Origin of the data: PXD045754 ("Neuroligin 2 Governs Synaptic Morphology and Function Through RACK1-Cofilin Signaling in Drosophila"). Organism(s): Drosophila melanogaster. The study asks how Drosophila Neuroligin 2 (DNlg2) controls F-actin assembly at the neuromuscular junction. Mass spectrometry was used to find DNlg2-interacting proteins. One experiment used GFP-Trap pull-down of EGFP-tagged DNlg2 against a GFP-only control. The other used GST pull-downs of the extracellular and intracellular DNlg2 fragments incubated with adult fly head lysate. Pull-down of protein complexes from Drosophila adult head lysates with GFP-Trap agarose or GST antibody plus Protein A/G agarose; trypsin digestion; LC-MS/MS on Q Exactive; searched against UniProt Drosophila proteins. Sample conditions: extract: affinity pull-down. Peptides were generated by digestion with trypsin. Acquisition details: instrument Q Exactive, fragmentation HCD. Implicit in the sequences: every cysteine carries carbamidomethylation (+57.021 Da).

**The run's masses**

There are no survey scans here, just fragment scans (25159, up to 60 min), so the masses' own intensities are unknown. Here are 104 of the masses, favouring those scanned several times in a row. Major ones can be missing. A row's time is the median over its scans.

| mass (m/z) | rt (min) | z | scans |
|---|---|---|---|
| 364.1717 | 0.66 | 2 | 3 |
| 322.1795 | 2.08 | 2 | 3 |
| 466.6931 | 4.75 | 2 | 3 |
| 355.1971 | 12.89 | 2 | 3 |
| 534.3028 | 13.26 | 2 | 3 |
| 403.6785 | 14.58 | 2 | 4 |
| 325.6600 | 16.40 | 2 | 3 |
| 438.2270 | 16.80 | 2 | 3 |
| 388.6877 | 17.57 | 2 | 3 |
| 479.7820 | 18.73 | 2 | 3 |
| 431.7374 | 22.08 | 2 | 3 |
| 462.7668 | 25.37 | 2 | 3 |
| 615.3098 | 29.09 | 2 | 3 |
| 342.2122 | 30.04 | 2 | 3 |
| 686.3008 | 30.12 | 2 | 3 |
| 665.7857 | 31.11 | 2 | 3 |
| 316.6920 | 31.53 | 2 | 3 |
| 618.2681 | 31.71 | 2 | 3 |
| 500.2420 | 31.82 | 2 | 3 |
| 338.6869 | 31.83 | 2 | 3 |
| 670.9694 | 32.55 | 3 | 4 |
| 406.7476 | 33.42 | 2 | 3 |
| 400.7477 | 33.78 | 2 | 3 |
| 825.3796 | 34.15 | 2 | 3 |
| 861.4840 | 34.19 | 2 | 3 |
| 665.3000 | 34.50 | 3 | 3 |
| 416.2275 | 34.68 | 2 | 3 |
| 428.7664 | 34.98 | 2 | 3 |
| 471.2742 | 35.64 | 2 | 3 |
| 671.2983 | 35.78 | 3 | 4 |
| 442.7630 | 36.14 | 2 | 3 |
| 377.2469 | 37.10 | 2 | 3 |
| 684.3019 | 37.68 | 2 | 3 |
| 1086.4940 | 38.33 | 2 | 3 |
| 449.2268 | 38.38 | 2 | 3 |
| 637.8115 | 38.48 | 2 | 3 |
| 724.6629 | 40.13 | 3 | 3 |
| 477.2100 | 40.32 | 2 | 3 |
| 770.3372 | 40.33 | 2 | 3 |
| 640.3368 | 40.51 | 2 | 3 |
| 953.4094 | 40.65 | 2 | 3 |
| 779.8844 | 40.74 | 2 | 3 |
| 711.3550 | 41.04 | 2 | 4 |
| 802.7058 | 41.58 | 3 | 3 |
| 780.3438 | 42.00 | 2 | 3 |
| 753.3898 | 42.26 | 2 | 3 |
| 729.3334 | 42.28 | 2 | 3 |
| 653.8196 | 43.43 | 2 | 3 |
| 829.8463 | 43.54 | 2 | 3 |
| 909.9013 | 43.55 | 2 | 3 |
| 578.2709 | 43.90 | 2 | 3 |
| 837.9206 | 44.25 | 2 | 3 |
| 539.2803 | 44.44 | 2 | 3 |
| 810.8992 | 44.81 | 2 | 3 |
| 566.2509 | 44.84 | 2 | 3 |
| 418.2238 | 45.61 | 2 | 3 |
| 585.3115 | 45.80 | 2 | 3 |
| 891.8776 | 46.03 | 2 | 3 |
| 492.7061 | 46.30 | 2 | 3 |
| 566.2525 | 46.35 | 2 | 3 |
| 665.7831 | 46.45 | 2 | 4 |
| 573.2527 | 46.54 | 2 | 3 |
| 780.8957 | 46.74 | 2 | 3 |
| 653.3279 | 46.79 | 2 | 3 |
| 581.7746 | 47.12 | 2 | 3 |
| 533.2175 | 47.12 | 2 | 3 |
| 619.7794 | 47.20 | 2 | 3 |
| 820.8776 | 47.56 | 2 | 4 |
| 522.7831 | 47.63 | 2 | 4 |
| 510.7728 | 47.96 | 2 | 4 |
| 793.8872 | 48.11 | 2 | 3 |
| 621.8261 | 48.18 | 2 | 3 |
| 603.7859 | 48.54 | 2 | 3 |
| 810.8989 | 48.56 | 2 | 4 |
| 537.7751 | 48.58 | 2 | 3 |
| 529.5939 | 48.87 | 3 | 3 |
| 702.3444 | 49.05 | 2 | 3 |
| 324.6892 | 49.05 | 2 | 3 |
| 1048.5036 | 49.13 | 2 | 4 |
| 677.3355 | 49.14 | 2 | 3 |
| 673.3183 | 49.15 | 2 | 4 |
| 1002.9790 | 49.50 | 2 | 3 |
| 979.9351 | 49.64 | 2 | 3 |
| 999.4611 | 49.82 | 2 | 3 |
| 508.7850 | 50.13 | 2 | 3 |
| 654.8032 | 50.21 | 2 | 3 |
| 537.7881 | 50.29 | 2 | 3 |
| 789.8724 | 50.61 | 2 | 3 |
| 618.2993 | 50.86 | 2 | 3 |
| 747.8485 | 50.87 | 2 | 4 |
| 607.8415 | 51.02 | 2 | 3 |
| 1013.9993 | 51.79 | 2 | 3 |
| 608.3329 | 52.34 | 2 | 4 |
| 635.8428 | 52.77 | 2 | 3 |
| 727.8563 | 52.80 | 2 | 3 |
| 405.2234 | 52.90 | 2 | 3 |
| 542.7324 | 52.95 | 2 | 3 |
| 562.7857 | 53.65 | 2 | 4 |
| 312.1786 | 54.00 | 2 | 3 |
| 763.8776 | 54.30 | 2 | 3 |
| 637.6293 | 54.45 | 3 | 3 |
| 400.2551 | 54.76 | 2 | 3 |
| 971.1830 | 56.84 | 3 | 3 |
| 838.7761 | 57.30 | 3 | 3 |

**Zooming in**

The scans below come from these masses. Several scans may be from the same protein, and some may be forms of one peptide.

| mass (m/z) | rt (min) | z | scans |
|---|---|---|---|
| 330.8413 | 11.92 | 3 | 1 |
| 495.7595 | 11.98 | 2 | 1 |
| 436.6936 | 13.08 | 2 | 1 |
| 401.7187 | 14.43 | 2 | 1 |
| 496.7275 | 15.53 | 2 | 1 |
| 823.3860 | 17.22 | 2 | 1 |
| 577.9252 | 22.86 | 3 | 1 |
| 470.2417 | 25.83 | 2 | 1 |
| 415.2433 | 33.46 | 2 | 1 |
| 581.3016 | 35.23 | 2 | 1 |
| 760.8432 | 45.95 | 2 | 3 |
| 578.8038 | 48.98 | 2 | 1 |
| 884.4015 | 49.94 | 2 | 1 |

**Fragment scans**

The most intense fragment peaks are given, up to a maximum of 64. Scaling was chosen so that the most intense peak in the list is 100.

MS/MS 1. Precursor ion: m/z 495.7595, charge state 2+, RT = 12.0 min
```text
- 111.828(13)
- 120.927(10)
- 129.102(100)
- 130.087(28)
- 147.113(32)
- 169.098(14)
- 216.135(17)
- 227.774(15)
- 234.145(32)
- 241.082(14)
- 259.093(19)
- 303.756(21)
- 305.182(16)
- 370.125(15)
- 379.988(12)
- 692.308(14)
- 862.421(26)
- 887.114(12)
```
Top hit: KGIEEEASK 0.99
Source protein: Large ribosomal subunit protein eL24 (RpL24, Q9VJY6)
Interpreted peaks: 129.10 (y1-H2O), 130.09 (y1-NH3), 147.11 (y1), 169.10 (b2-NH3), 216.14 (y2-H2O), 234.15 (y2), 241.08 (int(EE-H2O)), 259.09 (int(EE)), 305.18 (y3), 692.31 (y6), 862.42 (y8)

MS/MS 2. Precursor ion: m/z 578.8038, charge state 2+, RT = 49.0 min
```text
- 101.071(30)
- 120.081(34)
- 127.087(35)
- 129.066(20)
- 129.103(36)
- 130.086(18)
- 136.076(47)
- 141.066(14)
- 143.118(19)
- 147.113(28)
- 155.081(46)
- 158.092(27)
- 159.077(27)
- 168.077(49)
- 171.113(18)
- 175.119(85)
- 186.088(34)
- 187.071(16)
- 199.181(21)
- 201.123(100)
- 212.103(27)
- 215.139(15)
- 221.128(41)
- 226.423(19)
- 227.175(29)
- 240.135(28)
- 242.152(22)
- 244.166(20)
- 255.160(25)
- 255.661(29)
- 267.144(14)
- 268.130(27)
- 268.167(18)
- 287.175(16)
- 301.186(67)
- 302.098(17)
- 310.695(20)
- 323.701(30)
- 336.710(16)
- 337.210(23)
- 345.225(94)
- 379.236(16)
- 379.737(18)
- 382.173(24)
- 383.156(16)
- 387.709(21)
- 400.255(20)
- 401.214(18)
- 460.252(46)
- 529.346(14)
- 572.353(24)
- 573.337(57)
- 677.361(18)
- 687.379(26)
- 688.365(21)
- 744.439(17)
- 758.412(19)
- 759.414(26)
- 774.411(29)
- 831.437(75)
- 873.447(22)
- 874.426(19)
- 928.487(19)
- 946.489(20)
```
Top hit: DIPGPNYVGPK 0.99
Source protein: Aldehyde oxidase 1 (AOX1, Q9VF53)
Interpreted peaks: 129.10 (y1-H2O), 130.09 (y1-NH3), 136.08 (imm(Y)), 147.11 (y1), 201.12 (a2), 244.17 (y2), 268.17 (int(IPG)), 301.19 (y3), 387.71 (y7 2+), 400.26 (y4), 677.36 (y6), 774.41 (y7), 831.44 (y8), 928.49 (y9)

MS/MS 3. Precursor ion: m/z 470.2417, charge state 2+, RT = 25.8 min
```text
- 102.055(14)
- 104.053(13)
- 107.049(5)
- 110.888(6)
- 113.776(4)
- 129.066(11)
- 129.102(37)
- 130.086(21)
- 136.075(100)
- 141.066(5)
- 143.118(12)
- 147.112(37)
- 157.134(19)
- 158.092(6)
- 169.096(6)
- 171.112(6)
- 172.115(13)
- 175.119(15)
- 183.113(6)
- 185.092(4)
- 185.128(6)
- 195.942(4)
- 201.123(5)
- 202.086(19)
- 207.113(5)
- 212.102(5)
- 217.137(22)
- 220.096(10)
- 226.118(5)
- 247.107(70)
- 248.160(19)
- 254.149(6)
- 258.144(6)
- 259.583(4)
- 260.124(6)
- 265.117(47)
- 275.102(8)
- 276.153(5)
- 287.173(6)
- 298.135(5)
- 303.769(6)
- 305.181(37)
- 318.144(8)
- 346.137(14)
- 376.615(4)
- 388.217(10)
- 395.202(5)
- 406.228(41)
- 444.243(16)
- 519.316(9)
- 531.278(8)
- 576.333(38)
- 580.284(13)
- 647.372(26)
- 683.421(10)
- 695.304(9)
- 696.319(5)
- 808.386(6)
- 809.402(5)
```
Top hit: EYAGLTGTK 0.99
Source protein: Aldehyde oxidase 1 (AOX1, Q9VF53)
Interpreted peaks: 102.06 (a1), 129.07 (int(AG)), 129.10 (y1-H2O), 130.09 (y1-NH3), 136.08 (imm(Y)), 143.12 (int(GL-CO)), 147.11 (y1), 171.11 (int(GL)), 248.16 (y2), 260.12 (int(TGT)), 265.12 (a2), 275.10 (b2-H2O), 287.17 (y3-H2O), 305.18 (y3), 346.14 (b3-H2O), 388.22 (y4-H2O), 406.23 (y4), 519.32 (y5), 576.33 (y6), 647.37 (y7)

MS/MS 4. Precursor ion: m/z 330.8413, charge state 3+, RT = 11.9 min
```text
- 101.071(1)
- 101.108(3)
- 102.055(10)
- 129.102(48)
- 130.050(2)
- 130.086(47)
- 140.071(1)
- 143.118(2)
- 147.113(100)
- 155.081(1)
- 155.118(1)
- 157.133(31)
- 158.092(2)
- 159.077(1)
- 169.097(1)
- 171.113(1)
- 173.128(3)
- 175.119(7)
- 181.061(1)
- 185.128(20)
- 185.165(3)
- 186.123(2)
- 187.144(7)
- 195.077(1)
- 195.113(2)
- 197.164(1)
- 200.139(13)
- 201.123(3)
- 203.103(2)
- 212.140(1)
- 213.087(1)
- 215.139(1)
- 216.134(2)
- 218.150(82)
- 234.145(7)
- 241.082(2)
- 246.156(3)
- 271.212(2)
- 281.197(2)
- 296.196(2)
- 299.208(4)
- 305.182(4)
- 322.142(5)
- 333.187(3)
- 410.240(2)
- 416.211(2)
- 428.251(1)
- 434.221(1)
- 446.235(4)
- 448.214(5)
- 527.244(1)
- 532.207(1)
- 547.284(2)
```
The same neutral mass as scan 1, in a different charge state and at about the same time. Recurring here: scan 1's y1, y2 and y3.
Top hit: KGIEEEASK 0.99
Source protein: Large ribosomal subunit protein eL24 (RpL24, Q9VJY6)
Interpreted peaks: 101.11 (a1), 102.06 (imm(E)), 129.10 (y1-H2O), 130.09 (y1-NH3), 147.11 (y1), 169.10 (b2-NH3), 186.12 (b2), 216.13 (y2-H2O), 234.15 (y2), 271.21 (a3), 281.20 (b3-H2O), 299.21 (b3), 305.18 (y3), 410.24 (b4-H2O), 416.21 (y4-H2O), 428.25 (b4), 434.22 (y4)

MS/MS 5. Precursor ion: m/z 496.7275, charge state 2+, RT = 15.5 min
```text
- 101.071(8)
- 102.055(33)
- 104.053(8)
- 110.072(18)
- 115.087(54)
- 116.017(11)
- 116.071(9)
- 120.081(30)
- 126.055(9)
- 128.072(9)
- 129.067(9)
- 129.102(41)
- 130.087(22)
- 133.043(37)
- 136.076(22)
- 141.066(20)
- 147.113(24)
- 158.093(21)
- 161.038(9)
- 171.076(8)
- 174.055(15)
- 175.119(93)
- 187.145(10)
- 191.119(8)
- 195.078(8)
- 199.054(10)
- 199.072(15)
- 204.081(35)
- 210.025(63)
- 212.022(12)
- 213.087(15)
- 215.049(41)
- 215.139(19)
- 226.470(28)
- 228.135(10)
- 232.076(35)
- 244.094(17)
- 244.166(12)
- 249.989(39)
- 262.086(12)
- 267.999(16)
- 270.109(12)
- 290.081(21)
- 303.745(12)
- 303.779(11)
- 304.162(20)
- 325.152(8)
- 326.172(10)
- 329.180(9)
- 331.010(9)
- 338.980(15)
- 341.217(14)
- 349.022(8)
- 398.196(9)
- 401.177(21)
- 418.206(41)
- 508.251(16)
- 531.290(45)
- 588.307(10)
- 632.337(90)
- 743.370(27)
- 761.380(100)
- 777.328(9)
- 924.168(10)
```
Top hit: ACETLNER 0.99
Source protein: Aldehyde oxidase 1 (AOX1, Q9VF53)
Interpreted peaks: 102.06 (imm(E)), 133.04 (imm(C(cam))), 158.09 (y1-NH3), 175.12 (y1), 204.08 (a2), 232.08 (b2), 304.16 (y2), 329.18 (int(TLN)), 401.18 (y3-NH3), 418.21 (y3), 531.29 (y4), 632.34 (y5), 743.37 (y6-H2O), 761.38 (y6)

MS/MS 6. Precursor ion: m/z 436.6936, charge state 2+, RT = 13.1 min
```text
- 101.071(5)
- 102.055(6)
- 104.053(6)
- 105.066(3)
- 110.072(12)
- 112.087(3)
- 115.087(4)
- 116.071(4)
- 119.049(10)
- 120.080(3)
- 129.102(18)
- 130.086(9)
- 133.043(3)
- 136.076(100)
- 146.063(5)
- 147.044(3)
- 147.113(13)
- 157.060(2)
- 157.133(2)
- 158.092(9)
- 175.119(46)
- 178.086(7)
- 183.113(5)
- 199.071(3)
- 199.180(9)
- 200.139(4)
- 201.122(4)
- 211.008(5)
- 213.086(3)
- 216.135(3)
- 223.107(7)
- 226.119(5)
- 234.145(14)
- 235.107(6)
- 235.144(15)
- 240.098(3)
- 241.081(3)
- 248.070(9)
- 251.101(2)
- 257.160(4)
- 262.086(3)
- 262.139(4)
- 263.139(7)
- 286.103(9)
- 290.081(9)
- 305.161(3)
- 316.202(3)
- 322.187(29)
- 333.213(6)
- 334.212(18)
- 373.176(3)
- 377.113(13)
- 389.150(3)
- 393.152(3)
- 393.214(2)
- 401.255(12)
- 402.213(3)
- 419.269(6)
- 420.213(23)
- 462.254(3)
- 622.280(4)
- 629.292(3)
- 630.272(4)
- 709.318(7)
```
Top hit: YSCEVSK 0.99
Source protein: Elongator complex protein 5 (Elp5, Q24050)
Interpreted peaks: 102.06 (imm(E)), 129.10 (y1-H2O), 130.09 (y1-NH3), 133.04 (imm(C(cam))), 136.08 (imm(Y)), 147.11 (y1), 216.14 (y2-H2O), 223.11 (a2), 234.15 (y2), 251.10 (b2), 333.21 (y3), 377.11 (int(SCE)), 389.15 (int(CEV)), 462.25 (y4), 622.28 (y5), 709.32 (y6)

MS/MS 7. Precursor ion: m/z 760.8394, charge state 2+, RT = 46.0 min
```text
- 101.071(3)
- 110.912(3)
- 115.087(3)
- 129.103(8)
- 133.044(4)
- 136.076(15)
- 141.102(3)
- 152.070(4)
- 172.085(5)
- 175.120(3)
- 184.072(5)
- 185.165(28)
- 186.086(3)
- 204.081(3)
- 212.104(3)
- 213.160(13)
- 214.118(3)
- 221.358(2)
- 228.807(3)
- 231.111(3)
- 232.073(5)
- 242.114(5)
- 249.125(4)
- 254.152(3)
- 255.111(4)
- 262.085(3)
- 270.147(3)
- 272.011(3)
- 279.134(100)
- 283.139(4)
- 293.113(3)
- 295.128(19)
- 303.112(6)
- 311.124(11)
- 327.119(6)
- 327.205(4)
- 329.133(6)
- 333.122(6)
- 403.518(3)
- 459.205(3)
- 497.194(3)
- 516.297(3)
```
Top hit: none found

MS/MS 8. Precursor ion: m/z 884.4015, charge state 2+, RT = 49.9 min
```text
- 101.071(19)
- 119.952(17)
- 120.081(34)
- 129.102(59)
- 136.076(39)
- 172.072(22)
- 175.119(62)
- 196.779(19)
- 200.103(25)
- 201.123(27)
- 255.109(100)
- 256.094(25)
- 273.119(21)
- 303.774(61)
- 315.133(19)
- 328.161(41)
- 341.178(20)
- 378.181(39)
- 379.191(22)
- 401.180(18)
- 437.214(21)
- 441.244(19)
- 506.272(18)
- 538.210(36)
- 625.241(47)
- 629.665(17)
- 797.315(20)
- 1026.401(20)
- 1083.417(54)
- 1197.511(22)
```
Top hit: NGTVSIIGGGDTASCCAK 0.90
Source protein: Phosphoglycerate kinase (Pgk, Q01604)
Interpreted peaks: 129.10 (y1-H2O), 172.07 (b2), 201.12 (y2-NH3), 255.11 (b3-H2O), 256.09 (b3-NH3), 273.12 (b3), 378.18 (y3), 538.21 (y4), 625.24 (y5), 797.32 (y7), 1026.40 (y10), 1083.42 (y11)

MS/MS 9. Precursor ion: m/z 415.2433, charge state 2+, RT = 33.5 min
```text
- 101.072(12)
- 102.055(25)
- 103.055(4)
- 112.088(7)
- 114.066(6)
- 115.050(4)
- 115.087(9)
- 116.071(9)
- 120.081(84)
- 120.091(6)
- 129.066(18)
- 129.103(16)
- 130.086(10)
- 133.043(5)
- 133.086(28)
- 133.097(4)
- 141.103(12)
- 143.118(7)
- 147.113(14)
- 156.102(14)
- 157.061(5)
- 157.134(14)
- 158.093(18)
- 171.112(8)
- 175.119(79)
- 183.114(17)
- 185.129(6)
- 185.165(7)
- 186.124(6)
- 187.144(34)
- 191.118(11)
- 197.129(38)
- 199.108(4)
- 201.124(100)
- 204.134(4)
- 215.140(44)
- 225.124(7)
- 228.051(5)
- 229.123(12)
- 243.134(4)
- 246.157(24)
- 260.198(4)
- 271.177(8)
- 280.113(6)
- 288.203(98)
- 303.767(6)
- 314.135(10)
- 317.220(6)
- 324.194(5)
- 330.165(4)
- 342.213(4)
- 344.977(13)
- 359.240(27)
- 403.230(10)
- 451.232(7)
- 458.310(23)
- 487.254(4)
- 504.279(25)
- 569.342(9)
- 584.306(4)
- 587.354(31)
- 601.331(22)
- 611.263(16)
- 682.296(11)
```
Top hit: EIEVIAR 0.90
Source protein: Basigin, isoform G (Bsg, Q7KTJ7)
Interpreted peaks: 102.06 (a1), 112.09 (imm(R-NH3)), 158.09 (y1-NH3), 175.12 (y1), 215.14 (a2), 225.12 (b2-H2O), 243.13 (b2), 246.16 (y2), 342.21 (y3-NH3), 359.24 (y3), 458.31 (y4), 569.34 (y5-H2O), 587.35 (y5)

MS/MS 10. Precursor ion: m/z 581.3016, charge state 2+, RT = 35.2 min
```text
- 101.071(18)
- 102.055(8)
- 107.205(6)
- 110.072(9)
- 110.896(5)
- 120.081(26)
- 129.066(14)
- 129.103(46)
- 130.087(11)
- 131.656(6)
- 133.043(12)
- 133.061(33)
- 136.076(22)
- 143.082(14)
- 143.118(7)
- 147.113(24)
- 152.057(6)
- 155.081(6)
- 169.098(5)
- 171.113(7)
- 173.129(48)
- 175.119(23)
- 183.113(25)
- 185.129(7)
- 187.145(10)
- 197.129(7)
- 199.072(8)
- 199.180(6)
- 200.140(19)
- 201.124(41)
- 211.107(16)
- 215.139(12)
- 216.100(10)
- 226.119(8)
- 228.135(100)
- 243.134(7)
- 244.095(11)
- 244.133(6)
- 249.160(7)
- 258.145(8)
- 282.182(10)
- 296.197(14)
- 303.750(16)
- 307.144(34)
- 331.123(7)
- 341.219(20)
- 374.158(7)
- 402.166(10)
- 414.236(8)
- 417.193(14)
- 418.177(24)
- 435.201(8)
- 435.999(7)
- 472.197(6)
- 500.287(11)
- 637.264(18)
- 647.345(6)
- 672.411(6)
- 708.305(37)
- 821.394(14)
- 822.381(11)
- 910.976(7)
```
Top hit: INLIASDQCK 0.99
Source protein: Aldehyde oxidase 1 (AOX1, Q9VF53)
Interpreted peaks: 101.07 (imm(Q)), 129.10 (y1-H2O), 130.09 (y1-NH3), 133.04 (imm(C(cam))), 147.11 (y1), 200.14 (a2), 211.11 (b2-NH3), 228.14 (b2), 307.14 (y2), 331.12 (int(SDQ)), 341.22 (b3), 402.17 (int(ASDQ)), 417.19 (y3-H2O), 418.18 (y3-NH3), 435.20 (y3), 637.26 (y5), 708.31 (y6)

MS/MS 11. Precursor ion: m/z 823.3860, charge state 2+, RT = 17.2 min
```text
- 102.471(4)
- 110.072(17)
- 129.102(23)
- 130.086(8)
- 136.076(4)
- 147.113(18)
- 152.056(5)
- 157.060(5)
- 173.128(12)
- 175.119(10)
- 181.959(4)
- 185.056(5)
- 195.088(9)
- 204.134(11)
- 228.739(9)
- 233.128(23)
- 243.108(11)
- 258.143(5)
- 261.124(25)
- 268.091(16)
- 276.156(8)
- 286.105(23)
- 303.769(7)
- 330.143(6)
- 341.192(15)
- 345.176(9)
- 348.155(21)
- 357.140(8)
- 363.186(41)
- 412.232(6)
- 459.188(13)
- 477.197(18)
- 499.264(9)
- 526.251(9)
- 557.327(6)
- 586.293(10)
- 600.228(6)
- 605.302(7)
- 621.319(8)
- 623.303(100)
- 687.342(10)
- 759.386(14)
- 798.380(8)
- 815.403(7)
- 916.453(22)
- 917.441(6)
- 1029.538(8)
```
Top hit: DSTANQLTQTSSAHGK 0.90
Source protein: RE58929p (CG2765, Q7JRE5)
Interpreted peaks: 110.07 (imm(H)), 129.10 (y1-H2O), 130.09 (y1-NH3), 147.11 (y1), 185.06 (b2-H2O), 204.13 (y2), 286.11 (b3-H2O), 341.19 (y3), 357.14 (b4-H2O), 412.23 (y4), 499.26 (y5), 586.29 (y6), 600.23 (b6-NH3), 687.34 (y7), 798.38 (y8-NH3), 815.40 (y8), 916.45 (y9), 1029.54 (y10)

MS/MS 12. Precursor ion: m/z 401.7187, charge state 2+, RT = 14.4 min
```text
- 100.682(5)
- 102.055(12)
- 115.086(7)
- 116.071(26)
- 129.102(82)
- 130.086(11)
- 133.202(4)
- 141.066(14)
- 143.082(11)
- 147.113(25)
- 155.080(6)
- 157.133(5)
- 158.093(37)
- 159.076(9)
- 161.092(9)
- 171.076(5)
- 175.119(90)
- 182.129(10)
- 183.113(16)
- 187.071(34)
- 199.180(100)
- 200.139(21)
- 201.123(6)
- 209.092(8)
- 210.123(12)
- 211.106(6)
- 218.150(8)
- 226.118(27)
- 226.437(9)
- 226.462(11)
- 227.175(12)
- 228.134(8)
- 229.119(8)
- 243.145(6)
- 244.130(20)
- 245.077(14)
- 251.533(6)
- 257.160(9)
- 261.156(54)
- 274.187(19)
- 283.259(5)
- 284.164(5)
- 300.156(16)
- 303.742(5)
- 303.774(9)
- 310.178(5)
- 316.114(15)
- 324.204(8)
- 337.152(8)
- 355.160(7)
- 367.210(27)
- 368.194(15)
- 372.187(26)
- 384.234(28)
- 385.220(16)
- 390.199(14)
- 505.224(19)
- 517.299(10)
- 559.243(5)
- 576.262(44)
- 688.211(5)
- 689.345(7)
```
Top hit: LIADENK 0.99
Source protein: Basigin, isoform G (Bsg, Q7KTJ7)
Interpreted peaks: 102.06 (imm(E)), 129.10 (y1-H2O), 130.09 (y1-NH3), 147.11 (y1), 199.18 (a2), 227.18 (b2), 243.15 (y2-H2O), 244.13 (y2-NH3), 261.16 (y2), 300.16 (int(IAD)), 316.11 (int(ADE)), 372.19 (y3-H2O), 390.20 (y3), 505.22 (y4), 576.26 (y5), 689.35 (y6)

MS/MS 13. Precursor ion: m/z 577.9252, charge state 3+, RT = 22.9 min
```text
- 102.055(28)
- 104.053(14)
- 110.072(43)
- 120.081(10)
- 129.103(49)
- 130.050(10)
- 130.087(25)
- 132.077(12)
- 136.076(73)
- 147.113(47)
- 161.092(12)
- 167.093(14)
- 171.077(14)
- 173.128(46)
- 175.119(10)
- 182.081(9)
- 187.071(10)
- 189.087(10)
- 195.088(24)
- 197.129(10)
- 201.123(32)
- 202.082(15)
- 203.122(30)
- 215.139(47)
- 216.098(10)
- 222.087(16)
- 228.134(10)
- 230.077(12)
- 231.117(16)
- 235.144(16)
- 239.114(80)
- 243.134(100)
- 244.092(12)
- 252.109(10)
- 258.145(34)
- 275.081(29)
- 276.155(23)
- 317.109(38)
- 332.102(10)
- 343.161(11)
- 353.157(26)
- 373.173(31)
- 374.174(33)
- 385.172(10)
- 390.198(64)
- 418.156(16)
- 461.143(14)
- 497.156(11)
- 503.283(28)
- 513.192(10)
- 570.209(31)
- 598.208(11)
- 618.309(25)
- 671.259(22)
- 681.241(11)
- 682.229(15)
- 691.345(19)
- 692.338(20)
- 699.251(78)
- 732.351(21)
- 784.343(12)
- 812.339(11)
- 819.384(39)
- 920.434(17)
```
Top hit: THNCGELTSNDINEK 0.99
Source protein: Aspartyl-tRNA synthetase, mitochondrial, isoform D (AspRS-m, M9PDL2)
Interpreted peaks: 102.06 (imm(E)), 110.07 (imm(H)), 129.10 (y1-H2O), 130.09 (y1-NH3), 147.11 (y1), 161.09 (int(TS-CO)), 171.08 (int(TS-H2O)), 187.07 (int(GE)), 189.09 (int(TS)), 197.13 (int(LT-H2O)), 202.08 (int(SN)), 215.14 (int(LT)), 216.10 (int(NE-CO)), 228.13 (int(IN)), 230.08 (int(ND)), 239.11 (b2), 243.13 (int(EL)), 244.09 (int(NE)), 252.11 (int(HN)), 258.15 (y2-H2O), 275.08 (int(NC)), 276.16 (y2), 317.11 (int(SND)), 332.10 (int(NCG)), 343.16 (int(NDI)), 353.16 (b3), 373.17 (y3-NH3), 390.20 (y3), 418.16 (int(TSND)), 461.14 (int(NCGE)), 503.28 (y4), 513.19 (b4), 570.21 (b5), 618.31 (y5), 671.26 (a6), 681.24 (b6-H2O), 682.23 (b6-NH3), 699.25 (b6), 732.35 (y6), 784.34 (a7), 812.34 (b7), 819.38 (y7), 920.43 (y8)

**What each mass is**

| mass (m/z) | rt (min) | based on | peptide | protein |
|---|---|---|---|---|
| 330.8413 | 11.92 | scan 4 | KGIEEEASK | RpL24 |
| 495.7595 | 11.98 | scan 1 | KGIEEEASK | RpL24 |
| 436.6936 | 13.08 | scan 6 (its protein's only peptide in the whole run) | YSCEVSK | Elp5 (rests on one peptide) |
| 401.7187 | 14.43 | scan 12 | LIADENK | Bsg |
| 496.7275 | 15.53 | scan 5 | ACETLNER | AOX1 |
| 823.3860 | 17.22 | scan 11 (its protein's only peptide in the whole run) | DSTANQLTQTSSAHGK | RE58929p (Q7JRE5) (rests on one peptide) |
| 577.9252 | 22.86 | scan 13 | THNCGELTSNDINEK | AspRS-m |
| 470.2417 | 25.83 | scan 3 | EYAGLTGTK | AOX1 |
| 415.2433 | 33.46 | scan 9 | EIEVIAR | Bsg |
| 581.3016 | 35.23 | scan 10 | INLIASDQCK | AOX1 |
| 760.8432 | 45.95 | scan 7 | unlabelled | - |
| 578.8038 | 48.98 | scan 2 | DIPGPNYVGPK | AOX1 |
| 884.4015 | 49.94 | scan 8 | NGTVSIIGGGDTASCCAK | Pgk |

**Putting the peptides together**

- Scans 2, 3, 5 and 10: 4 peptides of Aldehyde oxidase 1 (AOX1, Q9VF53). These scans cover residues 31-39, 607-617, 1059-1066 and 1091-1100 of its 1273 residues.
- Scans 9 and 12: 2 peptides of Basigin, isoform G (Bsg, Q7KTJ7). These scans cover residues 458-464 and 488-494 of its 648 residues.